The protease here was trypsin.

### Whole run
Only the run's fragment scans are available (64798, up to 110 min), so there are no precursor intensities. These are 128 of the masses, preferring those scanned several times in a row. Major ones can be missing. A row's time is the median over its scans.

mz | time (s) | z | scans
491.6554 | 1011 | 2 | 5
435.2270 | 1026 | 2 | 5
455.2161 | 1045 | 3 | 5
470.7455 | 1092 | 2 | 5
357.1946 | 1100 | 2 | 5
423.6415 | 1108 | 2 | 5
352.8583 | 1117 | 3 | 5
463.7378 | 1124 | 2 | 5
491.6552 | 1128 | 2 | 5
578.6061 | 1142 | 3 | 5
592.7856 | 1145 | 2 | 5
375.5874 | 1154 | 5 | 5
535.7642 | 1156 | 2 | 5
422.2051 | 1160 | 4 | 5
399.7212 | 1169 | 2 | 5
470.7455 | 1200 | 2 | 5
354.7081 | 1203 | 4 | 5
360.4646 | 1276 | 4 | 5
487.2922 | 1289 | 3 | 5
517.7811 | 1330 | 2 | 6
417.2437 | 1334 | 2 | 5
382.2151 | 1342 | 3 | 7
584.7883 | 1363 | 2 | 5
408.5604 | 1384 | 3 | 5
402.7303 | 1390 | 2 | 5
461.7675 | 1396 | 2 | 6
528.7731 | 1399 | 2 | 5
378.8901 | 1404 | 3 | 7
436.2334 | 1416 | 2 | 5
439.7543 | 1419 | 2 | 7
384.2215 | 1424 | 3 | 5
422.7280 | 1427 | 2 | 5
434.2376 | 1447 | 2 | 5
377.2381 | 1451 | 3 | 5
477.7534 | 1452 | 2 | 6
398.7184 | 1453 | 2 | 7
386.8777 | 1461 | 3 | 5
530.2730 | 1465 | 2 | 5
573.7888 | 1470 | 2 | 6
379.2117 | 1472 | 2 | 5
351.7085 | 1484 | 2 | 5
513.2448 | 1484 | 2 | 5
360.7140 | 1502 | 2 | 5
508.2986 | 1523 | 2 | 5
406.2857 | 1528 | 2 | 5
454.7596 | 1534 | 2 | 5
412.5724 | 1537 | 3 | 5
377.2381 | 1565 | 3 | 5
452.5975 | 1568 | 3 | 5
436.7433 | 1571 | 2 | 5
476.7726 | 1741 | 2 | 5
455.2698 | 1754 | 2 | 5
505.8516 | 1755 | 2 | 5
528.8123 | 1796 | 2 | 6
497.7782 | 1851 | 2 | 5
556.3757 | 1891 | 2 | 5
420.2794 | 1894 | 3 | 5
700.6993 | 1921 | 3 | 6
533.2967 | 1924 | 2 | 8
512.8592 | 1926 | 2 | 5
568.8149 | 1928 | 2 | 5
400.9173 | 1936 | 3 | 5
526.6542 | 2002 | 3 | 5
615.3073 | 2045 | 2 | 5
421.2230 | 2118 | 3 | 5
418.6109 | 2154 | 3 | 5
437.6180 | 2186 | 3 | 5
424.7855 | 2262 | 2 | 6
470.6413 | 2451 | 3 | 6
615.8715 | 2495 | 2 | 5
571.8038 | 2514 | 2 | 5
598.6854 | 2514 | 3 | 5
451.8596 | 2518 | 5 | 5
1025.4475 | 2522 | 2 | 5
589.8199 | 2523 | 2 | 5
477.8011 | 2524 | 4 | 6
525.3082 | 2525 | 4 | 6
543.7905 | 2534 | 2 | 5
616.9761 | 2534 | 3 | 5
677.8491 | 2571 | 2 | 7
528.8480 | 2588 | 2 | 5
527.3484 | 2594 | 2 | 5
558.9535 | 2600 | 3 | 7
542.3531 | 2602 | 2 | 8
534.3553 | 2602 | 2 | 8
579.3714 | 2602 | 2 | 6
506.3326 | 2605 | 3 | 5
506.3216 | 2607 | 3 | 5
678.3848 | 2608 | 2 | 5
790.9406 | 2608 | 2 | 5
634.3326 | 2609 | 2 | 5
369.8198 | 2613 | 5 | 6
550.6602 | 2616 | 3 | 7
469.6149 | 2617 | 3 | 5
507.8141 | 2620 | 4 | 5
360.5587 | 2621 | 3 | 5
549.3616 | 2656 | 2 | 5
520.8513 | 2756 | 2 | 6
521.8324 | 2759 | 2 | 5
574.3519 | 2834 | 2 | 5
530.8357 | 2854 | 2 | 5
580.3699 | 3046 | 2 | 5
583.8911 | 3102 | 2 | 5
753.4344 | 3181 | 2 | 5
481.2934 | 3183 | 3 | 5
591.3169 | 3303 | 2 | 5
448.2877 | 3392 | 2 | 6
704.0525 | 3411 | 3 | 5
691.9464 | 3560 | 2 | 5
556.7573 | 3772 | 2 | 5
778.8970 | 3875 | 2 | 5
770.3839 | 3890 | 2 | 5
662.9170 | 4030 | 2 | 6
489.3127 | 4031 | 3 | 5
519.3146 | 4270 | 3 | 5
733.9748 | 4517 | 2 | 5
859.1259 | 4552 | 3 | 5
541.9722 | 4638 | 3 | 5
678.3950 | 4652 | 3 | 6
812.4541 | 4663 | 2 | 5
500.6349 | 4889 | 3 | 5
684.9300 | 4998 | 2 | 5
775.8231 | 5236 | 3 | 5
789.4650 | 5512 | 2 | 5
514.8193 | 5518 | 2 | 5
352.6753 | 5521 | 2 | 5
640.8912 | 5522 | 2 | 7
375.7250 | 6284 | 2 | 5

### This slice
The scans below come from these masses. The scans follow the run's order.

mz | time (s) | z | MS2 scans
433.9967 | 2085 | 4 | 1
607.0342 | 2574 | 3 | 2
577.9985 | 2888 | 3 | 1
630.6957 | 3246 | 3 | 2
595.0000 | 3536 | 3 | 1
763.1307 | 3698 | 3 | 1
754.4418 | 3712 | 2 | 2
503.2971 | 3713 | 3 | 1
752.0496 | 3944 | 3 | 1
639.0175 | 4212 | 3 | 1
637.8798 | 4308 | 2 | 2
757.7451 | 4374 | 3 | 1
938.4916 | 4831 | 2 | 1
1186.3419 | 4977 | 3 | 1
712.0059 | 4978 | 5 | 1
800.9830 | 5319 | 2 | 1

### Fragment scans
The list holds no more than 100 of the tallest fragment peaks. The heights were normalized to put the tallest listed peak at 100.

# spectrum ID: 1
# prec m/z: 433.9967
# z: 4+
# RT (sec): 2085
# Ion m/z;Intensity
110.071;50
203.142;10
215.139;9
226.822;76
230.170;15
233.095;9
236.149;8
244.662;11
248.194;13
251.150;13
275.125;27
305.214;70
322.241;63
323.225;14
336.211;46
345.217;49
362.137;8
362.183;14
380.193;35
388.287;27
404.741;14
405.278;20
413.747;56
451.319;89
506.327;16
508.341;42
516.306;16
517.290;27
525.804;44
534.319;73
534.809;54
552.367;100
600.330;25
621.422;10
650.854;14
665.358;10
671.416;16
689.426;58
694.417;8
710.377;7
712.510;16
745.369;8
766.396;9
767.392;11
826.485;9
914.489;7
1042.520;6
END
Peaks accounted for:
y1 +K[TMTpro]: 451.319
y2 +T: 552.367
y3 +H: 689.426
y3++: 345.217
y4 +H: 826.485
y4++: 413.747
y6++ +EI: 534.809
y7++ +M: 600.330
y8++ +T: 650.854
b2 +[TMTpro]-QT: 534.319
b3 +M: 665.358
y3-H2O: 671.416
y3-H2O++: 336.211
y4-H2O++: 404.741
y6-H2O++: 525.804
b2-H2O: 516.306
b2-NH3: 517.290
a1: 405.278
a2: 506.327
internal-TM: 233.095
internal-IH: 251.150
internal-HH: 275.125
internal-TME: 362.137
internal-EIH-H2O: 362.183
internal-EIH: 380.193
imm. H: 110.071
intact tag: 305.214
Assignment: [TMTpro]-QTMEIHHTK[TMTpro]
Probability: 0.99

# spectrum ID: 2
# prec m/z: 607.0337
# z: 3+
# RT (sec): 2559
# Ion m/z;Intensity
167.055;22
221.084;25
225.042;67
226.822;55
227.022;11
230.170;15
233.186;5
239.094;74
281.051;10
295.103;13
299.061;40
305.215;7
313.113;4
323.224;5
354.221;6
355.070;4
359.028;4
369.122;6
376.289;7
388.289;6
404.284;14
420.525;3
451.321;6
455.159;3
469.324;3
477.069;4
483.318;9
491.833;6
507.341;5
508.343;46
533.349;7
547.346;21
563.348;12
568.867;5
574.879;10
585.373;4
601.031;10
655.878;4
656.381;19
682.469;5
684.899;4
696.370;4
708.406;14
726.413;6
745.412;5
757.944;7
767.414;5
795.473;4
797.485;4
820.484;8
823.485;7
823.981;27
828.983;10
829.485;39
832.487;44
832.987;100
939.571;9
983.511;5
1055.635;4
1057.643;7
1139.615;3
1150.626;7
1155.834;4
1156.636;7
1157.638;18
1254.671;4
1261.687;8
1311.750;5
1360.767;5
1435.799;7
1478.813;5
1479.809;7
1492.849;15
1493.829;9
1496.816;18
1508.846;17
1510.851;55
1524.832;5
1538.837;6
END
Peaks accounted for:
y1 +K[TMTpro]: 451.321
y2 +G: 508.343
y3 +W[Dioxidation]: 726.413
y5 +EQ: 983.511
y6++ +K[TMTpro]: 708.406
b1 +[TMTpro]-V: 404.284
b3++ +K[TMTpro]E: 483.318
b4++ +Q: 547.346
b5 +W[Dioxidation]: 1311.750
b5++: 656.381
b6++ +G: 684.899
a1: 376.289
precursor-H2O+++: 601.031
intact tag: 305.215
Assignment: [TMTpro]-VK[TMTpro]EQW[Dioxidation]GK[TMTpro]
Probability: 0.90

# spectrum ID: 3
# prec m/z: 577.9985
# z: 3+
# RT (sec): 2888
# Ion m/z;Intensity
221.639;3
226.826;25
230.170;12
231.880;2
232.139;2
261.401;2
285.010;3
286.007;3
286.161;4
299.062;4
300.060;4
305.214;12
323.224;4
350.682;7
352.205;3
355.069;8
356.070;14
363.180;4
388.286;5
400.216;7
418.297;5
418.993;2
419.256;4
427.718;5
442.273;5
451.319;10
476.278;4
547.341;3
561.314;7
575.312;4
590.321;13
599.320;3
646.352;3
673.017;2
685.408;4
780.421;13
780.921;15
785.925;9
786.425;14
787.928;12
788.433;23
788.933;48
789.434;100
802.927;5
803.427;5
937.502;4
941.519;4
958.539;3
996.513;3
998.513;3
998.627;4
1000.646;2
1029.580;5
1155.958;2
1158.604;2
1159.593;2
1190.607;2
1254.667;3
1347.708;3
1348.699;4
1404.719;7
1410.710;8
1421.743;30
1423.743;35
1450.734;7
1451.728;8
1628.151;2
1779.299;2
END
Peaks accounted for:
y2 +GR: 232.139
y3 +M: 363.180
y5 +YK[TMTpro]: 958.539
y6 +A: 1029.580
b1 +[TMTpro]-N: 419.256
b2 +G: 476.278
b3 +N: 590.321
b6 +LAY: 937.502
b7++ +K[TMTpro]: 685.408
y5-NH3: 941.519
intact tag: 305.214
Assignment: [TMTpro]-NGNLAYK[TMTpro]MGR
Probability: 0.90

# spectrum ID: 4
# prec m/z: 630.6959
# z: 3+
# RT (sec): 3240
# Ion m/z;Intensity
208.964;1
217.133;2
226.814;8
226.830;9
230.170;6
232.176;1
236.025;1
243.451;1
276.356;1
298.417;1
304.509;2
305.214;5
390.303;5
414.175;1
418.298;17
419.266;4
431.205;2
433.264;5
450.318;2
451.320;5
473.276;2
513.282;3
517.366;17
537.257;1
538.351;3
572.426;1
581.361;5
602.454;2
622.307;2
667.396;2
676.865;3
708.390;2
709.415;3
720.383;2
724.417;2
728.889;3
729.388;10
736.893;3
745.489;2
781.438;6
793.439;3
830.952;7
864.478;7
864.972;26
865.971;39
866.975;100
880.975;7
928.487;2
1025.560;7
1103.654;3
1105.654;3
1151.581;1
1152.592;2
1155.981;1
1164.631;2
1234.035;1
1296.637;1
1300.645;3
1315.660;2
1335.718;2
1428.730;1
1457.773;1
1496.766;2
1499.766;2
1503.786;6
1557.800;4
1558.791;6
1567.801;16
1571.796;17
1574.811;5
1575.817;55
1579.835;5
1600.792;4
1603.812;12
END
Peaks accounted for:
y1 +K[TMTpro]: 451.320
y2 +S: 538.351
y3 +Q[Deamidated]: 667.396
y4 +G: 724.417
y5 +G: 781.438
y7 +PF: 1025.560
y7++: 513.282
y10++ +YQR: 736.893
b1 +[TMTpro]-I: 418.298
b2 +Y: 581.361
b3 +Q: 709.415
b4++ +R: 433.264
b9++: 676.865
b10++ +S: 720.383
y8-NH3: 1164.631
b5-NH3++: 473.276
a1: 390.303
intact tag: 305.214
Assignment: [TMTpro]-IYQRPFGGQ[Deamidated]SK[TMTpro]
Probability: 0.99

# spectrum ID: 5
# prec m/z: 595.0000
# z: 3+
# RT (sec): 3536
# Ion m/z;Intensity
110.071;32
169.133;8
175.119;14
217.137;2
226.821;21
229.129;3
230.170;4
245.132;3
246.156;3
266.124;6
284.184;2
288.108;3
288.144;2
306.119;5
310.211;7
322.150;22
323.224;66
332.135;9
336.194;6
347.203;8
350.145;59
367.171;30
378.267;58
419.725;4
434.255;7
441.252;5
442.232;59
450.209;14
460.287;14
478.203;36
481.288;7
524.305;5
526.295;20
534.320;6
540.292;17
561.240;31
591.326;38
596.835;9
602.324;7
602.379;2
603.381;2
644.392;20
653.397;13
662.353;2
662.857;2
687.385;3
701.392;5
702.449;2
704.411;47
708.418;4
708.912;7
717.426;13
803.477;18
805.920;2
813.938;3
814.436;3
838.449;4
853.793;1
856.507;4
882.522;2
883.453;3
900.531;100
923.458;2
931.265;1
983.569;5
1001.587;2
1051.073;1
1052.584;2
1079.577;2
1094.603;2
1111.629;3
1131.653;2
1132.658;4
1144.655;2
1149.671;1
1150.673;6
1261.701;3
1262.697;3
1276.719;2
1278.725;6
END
Peaks accounted for:
y1 +R: 175.119
y2 +A: 246.156
y3 +T: 347.203
y4 +L: 460.287
y5 +M: 591.326
y6 +I: 704.411
y7 +V: 803.477
y8 +P: 900.531
y9 +T: 1001.587
b2 +[TMTpro]-QT: 534.320
b3++ +H: 336.194
b5 +Q[Ammonia-loss]T: 883.453
b5++: 442.232
b7 +PV: 1079.577
b7++: 540.292
b8++ +I: 596.835
b9++ +M: 662.353
y2-NH3: 229.129
y6-NH3: 687.385
y8-H2O: 882.522
y9-H2O: 983.569
y10-H2O: 1094.603
internal-IM-CO: 217.137
internal-IM: 245.132
internal-PVI: 310.211
internal-THQ[Ammonia-loss]-H2O: 332.135
internal-THQ[Ammonia-loss]: 350.145
internal-PVIM: 441.252
imm. H: 110.071
b9++ isotope: 662.857
Assignment: [TMTpro]-QTHQ[Ammonia-loss]TPVIMLTAR
Probability: 0.90

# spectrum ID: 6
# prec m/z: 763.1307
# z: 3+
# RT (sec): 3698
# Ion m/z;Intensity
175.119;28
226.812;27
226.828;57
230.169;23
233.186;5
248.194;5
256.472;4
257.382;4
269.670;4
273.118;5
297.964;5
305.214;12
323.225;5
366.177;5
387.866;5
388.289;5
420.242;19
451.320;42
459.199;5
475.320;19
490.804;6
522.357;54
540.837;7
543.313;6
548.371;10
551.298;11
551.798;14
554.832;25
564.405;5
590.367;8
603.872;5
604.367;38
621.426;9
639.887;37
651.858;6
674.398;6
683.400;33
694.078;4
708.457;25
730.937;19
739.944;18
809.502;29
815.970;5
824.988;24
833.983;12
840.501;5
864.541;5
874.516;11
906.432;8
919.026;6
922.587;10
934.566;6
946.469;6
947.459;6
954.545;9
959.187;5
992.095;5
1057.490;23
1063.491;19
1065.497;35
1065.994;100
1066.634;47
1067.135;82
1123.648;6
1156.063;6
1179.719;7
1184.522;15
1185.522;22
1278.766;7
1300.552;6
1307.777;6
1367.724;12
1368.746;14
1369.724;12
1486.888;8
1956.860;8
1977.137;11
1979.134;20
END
Peaks accounted for:
y1 +K[TMTpro]: 451.320
y2 +A: 522.357
y3 +V: 621.426
y4 +S: 708.457
y5 +T: 809.502
y6 +L: 922.587
y8++ +AS: 540.837
y9 +V: 1179.719
y9++: 590.367
y11 +GA: 1307.777
y13++ +QK[TMTpro]: 934.566
b1 +[TMTpro]-D: 420.242
b3++ +QK[TMTpro]: 490.804
b5++ +GA: 554.832
b6++ +V: 604.367
b7 +A: 1278.766
b7++: 639.887
b8++ +S: 683.400
b9++ +L: 739.944
b11++ +TS: 833.983
b13++ +VA: 919.026
b8-H2O++: 674.398
b9-H2O++: 730.937
b12-H2O++: 874.516
intact tag: 305.214
Assignment: [TMTpro]-DQK[TMTpro]GAVASLTSVAK[TMTpro]
Probability: 0.99

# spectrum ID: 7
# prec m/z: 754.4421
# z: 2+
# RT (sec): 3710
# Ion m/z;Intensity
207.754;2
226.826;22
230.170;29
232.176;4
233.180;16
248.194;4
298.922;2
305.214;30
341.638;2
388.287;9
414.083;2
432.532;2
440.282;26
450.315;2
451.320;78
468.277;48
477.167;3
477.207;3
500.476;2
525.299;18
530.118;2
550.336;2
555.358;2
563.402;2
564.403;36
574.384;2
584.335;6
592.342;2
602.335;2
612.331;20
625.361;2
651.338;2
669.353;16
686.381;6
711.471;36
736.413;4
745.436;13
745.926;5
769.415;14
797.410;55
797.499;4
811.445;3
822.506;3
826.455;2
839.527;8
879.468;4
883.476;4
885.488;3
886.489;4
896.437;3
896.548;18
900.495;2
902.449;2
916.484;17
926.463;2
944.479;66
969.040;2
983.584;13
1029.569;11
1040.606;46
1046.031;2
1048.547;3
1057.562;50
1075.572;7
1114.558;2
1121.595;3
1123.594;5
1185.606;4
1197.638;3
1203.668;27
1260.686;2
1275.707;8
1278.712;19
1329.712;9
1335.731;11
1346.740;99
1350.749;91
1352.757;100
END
Peaks accounted for:
y1 +K[TMTpro]: 451.320
y2 +L: 564.403
y3 +F: 711.471
y4 +Q: 839.527
y5 +G: 896.548
y6 +S: 983.584
y7 +G: 1040.606
b1 +[TMTpro]-Y: 468.277
b2 +G: 525.299
b3 +S: 612.331
b4 +G: 669.353
b5 +Q: 797.410
b6 +F: 944.479
b7 +L: 1057.562
y4-NH3: 822.506
b4-H2O: 651.338
b6-H2O: 926.463
a1: 440.282
a3: 584.335
a5: 769.415
a6: 916.484
a7: 1029.569
precursor-H2O++: 745.436
precursor-NH3++: 745.926
intact tag: 305.214
Assignment: [TMTpro]-YGSGQFLK[TMTpro]
Probability: 0.99

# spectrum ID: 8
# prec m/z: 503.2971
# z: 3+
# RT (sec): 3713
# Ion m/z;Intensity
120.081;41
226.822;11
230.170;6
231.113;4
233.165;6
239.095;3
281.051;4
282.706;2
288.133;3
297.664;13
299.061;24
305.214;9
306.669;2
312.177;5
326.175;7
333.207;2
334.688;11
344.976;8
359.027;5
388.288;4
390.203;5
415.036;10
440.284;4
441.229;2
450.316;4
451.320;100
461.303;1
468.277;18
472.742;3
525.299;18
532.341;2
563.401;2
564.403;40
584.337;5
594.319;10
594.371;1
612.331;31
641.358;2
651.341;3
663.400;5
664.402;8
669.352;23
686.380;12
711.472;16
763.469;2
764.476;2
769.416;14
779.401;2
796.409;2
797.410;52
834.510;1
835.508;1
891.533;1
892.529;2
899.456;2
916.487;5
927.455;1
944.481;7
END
The same neutral mass as scan 7, at another charge and at about the same time. The peaks in common include scan 7's b2, b3, b4, b5, b6, y1, y2 and y3.
Peaks accounted for:
y1 +K[TMTpro]: 451.320
y2 +L: 564.403
y2++: 282.706
y3 +F: 711.472
b1 +[TMTpro]-Y: 468.277
b2 +G: 525.299
b3 +S: 612.331
b4 +G: 669.352
b5 +Q: 797.410
b6 +F: 944.481
b3-H2O: 594.319
b4-H2O: 651.341
b5-H2O: 779.401
b6-NH3: 927.455
a1: 440.284
a3: 584.337
a4: 641.358
a5: 769.416
a6: 916.487
imm. F: 120.081
intact tag: 305.214
Assignment: [TMTpro]-YGSGQFLK[TMTpro]
Probability: 0.99

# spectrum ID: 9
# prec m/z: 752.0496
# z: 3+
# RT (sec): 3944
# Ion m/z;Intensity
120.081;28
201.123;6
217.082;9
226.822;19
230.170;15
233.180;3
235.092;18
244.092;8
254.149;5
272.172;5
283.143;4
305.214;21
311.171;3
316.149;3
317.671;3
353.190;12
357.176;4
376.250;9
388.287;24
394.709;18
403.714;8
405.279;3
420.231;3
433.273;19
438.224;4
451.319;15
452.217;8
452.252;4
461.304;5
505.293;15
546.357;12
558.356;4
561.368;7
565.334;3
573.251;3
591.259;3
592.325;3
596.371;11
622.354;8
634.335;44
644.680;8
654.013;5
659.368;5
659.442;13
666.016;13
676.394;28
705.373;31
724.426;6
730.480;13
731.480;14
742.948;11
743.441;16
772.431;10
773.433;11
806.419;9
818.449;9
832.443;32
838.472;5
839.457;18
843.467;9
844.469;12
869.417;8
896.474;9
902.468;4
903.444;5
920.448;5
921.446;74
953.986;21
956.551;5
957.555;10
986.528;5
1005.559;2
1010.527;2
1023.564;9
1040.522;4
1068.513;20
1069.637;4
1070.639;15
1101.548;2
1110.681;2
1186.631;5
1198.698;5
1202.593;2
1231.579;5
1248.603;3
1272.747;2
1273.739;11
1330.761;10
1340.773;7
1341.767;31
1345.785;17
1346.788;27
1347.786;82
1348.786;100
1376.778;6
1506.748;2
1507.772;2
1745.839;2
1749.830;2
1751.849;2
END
Peaks accounted for:
y2 +SE: 235.092
y5 +QDL: 591.259
y6 +K[TMTpro]: 1023.564
y7 +Y: 1186.631
b1 +[TMTpro]-A: 376.250
b2 +E: 505.293
b3 +E: 634.335
b4 +A: 705.373
b5 +T: 806.419
b6 +D: 921.446
b7 +F: 1068.513
b8 +Y: 1231.579
b9++ +K[TMTpro]: 832.443
b10++ +Q: 896.474
b11++ +D: 953.986
b12++ +L: 1010.527
y2-H2O: 217.082
y5-H2O: 573.251
y6-H2O: 1005.559
b6-H2O: 903.444
a7: 1040.522
internal-DLS: 316.149
internal-QDL: 357.176
internal-K[TMTpro]QD: 676.394
internal-YK[TMTpro]Q: 724.426
internal-FYK[TMTpro]: 743.441
internal-YK[TMTpro]QD: 839.457
imm. F: 120.081
intact tag: 305.214
Assignment: [TMTpro]-AEEATDFYK[TMTpro]QDLSE
Probability: 0.99
Probably co-isolated: [TMTpro]-QLLAPVNSISR/2 at m/z 751.45, with b2 546.357, b3 659.442, b4 730.480, y7 772.431, y8 843.467, y9 956.551, y10 1069.637

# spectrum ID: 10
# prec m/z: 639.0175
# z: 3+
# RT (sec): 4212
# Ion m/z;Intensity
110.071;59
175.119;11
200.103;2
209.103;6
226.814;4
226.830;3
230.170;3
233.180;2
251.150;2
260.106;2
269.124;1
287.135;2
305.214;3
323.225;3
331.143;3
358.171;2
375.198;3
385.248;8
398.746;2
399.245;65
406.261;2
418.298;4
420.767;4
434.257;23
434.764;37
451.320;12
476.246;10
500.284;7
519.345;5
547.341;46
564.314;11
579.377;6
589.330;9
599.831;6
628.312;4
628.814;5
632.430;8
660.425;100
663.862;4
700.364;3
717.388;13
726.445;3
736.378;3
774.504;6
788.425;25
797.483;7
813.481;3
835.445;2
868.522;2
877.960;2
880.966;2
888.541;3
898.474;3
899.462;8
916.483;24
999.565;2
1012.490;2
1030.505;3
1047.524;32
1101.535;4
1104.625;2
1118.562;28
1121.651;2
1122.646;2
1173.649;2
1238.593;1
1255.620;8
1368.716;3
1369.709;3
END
Peaks accounted for:
y1 +R: 175.119
y3 +AE: 375.198
y4 +T: 476.246
y5 +I: 589.330
y6 +Q: 717.388
y7 +A: 788.425
y8 +Q: 916.483
y9 +M: 1047.524
y10 +A: 1118.562
y11 +H: 1255.620
y11++: 628.312
y12 +L: 1368.716
b1 +[TMTpro]-E: 434.257
b2 +I: 547.341
b3 +L: 660.425
b4 +H: 797.483
b4++: 399.245
b5 +A: 868.522
b5++: 434.764
b6 +M: 999.565
b6++: 500.284
b7++ +Q: 564.314
b8++ +A: 599.831
b9++ +Q: 663.862
y2-NH3: 287.135
y3-NH3: 358.171
y6-NH3: 700.364
y8-H2O: 898.474
y8-NH3: 899.462
y9-NH3: 1030.505
y10-NH3: 1101.535
y11-NH3: 1238.593
a1: 406.261
a2: 519.345
a3: 632.430
internal-QA: 200.103
internal-HA: 209.103
internal-LH: 251.150
internal-MQ: 260.106
internal-AMQ: 331.143
imm. H: 110.071
intact tag: 305.214
y11++ isotope: 628.814
y12 isotope: 1369.709
Assignment: [TMTpro]-EILHAMQAQITAER
Probability: 0.99
Probably co-isolated: [TMTpro]-LVSGLNSESFQK[TMTpro]/3 at m/z 639.70, with y1 451.320, y2 579.377, y3 726.445, b5 774.504, y4 813.481, b6 888.541, b8 1104.625

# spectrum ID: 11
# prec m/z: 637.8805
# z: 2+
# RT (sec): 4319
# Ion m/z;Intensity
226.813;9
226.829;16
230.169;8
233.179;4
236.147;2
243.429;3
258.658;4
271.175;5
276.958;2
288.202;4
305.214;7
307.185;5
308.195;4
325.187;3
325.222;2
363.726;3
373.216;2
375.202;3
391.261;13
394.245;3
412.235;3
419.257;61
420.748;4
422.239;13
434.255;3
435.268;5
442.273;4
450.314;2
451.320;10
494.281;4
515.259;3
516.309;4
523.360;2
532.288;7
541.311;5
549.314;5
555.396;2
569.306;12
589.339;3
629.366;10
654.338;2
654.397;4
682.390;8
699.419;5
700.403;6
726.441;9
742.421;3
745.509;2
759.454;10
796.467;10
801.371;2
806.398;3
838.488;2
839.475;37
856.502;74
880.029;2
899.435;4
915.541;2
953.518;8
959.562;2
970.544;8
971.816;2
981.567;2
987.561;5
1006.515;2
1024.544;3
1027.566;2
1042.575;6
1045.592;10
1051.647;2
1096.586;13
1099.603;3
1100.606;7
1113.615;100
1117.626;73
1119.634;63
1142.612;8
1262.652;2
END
Peaks accounted for:
y2 +LR: 288.202
y3 +F: 435.268
y4 +N: 549.314
y6 +PL: 759.454
y7 +P: 856.502
b1 +[TMTpro]-N: 419.257
b2 +P: 516.309
b4 +PL: 726.441
b6 +NF: 987.561
y2-NH3: 271.175
y4-NH3: 532.288
y6-NH3: 742.421
y7-NH3: 839.475
a1: 391.261
a6: 959.562
precursor-NH3++: 629.366
internal-PPL: 308.195
internal-PLN: 325.187
internal-LNF: 375.202
internal-PPLN: 422.239
internal-PPLNF: 569.306
internal-PPLNFL: 682.390
intact tag: 305.214
Assignment: [TMTpro]-NPPLNFLR
Probability: 0.75

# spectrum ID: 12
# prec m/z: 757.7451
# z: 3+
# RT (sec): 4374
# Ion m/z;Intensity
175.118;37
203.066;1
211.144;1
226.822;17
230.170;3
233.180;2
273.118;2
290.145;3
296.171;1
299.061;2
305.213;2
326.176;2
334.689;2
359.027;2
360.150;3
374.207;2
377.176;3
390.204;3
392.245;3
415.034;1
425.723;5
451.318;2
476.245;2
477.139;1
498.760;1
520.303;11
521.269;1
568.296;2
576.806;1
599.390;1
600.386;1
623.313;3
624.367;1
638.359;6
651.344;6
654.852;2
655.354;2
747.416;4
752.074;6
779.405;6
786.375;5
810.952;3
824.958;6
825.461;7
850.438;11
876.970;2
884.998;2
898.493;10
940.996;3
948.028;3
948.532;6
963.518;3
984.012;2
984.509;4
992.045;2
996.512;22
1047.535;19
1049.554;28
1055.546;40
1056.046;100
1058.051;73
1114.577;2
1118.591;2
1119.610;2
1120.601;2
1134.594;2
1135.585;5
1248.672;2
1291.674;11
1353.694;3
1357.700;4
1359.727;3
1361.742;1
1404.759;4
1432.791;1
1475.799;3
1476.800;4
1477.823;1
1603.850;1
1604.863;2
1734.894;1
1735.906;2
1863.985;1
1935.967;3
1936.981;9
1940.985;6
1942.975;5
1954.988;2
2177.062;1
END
Peaks accounted for:
y1 +R: 175.118
y2 +D: 290.145
y3 +S: 377.176
y4 +V: 476.245
y5 +F: 623.313
y6 +Y: 786.375
y8 +PI: 996.512
y8++: 498.760
y9++ +R: 576.806
y11++ +GV: 654.852
b1 +[TMTpro]-S: 392.245
b2 +Q: 520.303
b3 +M: 651.344
b4 +Q: 779.405
b5 +A: 850.438
b6 +I: 963.518
b8 +GV: 1119.610
b9++ +R: 638.359
b12++ +PIY: 824.958
b13++ +F: 898.493
b14++ +V: 948.028
y2-NH3: 273.118
y3-NH3: 360.150
y9-H2O: 1134.594
y9-NH3: 1135.585
y9-NH3++: 568.296
y11-NH3: 1291.674
y12-NH3: 1404.759
y13-NH3: 1475.799
y14-NH3: 1603.850
y15-NH3: 1734.894
precursor-NH3+++: 752.074
internal-PIY: 374.207
intact tag: 305.213
y11++ isotope: 655.354
b12++ isotope: 825.461
b14++ isotope: 948.532
y13-NH3 isotope: 1476.800
y14-NH3 isotope: 1604.863
y15-NH3 isotope: 1735.906
Assignment: [TMTpro]-SQMQAIGVRPIYFVSDR
Probability: 0.99

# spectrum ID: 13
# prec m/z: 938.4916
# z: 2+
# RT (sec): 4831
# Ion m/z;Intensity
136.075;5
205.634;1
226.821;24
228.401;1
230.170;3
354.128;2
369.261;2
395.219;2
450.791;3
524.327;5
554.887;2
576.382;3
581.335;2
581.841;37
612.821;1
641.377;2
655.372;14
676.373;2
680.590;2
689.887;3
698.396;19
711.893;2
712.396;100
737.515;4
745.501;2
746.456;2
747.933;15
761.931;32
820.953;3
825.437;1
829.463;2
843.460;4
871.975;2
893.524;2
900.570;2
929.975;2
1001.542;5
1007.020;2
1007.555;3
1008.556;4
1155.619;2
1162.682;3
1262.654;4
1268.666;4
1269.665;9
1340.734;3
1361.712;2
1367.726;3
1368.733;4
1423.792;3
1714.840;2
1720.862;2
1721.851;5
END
Peaks accounted for:
y3 +YGD: 354.128
b1 +[TMTpro]-K[TMTpro]: 737.515
b2 +Y: 900.570
b4 +FD: 1162.682
b5++ +F: 655.372
b6 +N: 1423.792
b6++: 712.396
b7++ +V: 761.931
b8++ +Y: 843.460
b9++ +G: 871.975
precursor-NH3++: 929.975
imm. Y: 136.075
Assignment: [TMTpro]-K[TMTpro]YFDFNVYGD
Probability: 0.99

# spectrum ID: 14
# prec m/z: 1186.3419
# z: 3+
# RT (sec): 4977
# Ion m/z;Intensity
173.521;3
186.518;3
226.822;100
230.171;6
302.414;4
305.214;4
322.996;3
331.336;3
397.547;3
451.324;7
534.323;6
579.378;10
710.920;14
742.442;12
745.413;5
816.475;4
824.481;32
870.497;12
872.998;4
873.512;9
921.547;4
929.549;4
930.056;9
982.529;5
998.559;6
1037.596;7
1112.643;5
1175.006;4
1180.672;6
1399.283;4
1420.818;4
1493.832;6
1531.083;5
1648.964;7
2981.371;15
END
Peaks accounted for:
y1 +K[TMTpro]: 451.324
y2 +Q: 579.378
y3 +Y: 742.442
y4 +Q: 870.497
y5 +Q: 998.559
b3 +[TMTpro]-AGT: 534.323
b8: 1420.818
b8++: 710.920
b10++ +LN: 824.481
b11++ +P: 872.998
b12++ +I: 929.549
b21-NH3++: 1399.283
intact tag: 305.214
b12++ isotope: 930.056
Assignment: [TMTpro]-AGTPEK[TMTpro]LDLNPIGTGPFQLQQYQK[TMTpro] picked at isotope +1
Probability: 0.90

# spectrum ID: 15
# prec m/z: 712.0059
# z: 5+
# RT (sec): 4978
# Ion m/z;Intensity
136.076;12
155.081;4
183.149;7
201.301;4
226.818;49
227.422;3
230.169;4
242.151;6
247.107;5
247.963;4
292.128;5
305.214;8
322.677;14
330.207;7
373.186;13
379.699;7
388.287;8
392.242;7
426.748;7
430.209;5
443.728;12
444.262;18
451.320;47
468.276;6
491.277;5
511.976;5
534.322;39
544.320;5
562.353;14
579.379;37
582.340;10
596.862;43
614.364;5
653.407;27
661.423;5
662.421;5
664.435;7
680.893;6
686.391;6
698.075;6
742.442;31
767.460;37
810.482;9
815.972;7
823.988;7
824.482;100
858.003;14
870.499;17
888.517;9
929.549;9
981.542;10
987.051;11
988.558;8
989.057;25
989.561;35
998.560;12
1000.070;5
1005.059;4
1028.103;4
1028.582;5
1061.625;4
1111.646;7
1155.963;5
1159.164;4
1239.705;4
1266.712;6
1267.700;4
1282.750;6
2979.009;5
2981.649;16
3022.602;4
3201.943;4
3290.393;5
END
Peaks accounted for:
y1 +K[TMTpro]: 451.320
y2 +Q: 579.379
y3 +Y: 742.442
y4 +Q: 870.499
y5 +Q: 998.560
y6 +L: 1111.646
y7 +Q: 1239.705
b3 +[TMTpro]-AGT: 534.322
b6++ +PEK[TMTpro]: 596.862
b7++ +L: 653.407
b9++ +DL: 767.460
b10++ +N: 824.482
b12++ +PI: 929.549
b17++: 1159.164
y2-NH3: 562.353
y5-NH3: 981.542
b10-NH3++: 815.972
b14-NH3++: 1000.070
b15-H2O++: 1028.103
b15-NH3++: 1028.582
internal-GP: 155.081
internal-QL: 242.151
internal-QY: 292.128
internal-PFQ: 373.186
internal-GPFQ: 430.209
internal-K[TMTpro]LD: 661.423
imm. Y: 136.076
intact tag: 305.214
Assignment: [TMTpro]-AGTPEK[TMTpro]LDLNPIGTGPFQLQQYQK[TMTpro]
Probability: 0.99

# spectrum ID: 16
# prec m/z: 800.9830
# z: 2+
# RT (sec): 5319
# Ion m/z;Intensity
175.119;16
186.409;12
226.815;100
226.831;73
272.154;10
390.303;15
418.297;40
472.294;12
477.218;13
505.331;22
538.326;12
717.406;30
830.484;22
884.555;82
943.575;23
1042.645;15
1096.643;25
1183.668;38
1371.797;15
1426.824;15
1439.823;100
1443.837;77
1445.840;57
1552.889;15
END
Peaks accounted for:
y1 +R: 175.119
y8: 884.555
y10 +PD: 1096.643
y11 +S: 1183.668
b1 +[TMTpro]-L: 418.297
b2 +S: 505.331
b4 +PD: 717.406
b5 +L: 830.484
b6 +L: 943.575
b7 +V: 1042.645
a1: 390.303
internal-PDLLV: 538.326
Assignment: [TMTpro]-LSPDLLVVLGDR
Probability: 0.99

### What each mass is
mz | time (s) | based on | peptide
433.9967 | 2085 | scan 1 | [TMTpro]-QTMEIHHTK[TMTpro]
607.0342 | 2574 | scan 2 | [TMTpro]-VK[TMTpro]EQW[Dioxidation]GK[TMTpro]
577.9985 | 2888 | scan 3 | [TMTpro]-NGNLAYK[TMTpro]MGR
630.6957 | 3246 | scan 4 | [TMTpro]-IYQRPFGGQ[Deamidated]SK[TMTpro]
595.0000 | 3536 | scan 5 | [TMTpro]-QTHQ[Ammonia-loss]TPVIMLTAR
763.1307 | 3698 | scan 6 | [TMTpro]-DQK[TMTpro]GAVASLTSVAK[TMTpro]
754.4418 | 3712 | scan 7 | [TMTpro]-YGSGQFLK[TMTpro]
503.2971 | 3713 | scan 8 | [TMTpro]-YGSGQFLK[TMTpro]
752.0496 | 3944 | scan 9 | [TMTpro]-AEEATDFYK[TMTpro]QDLSE
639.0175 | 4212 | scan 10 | [TMTpro]-EILHAMQAQITAER
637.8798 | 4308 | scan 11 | [TMTpro]-NPPLNFLR (uncertain)
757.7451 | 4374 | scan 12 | [TMTpro]-SQMQAIGVRPIYFVSDR
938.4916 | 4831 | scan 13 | [TMTpro]-K[TMTpro]YFDFNVYGD
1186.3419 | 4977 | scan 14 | [TMTpro]-AGTPEK[TMTpro]LDLNPIGTGPFQLQQYQK[TMTpro] picked at isotope +1
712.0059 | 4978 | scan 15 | [TMTpro]-AGTPEK[TMTpro]LDLNPIGTGPFQLQQYQK[TMTpro]
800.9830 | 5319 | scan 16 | [TMTpro]-LSPDLLVVLGDR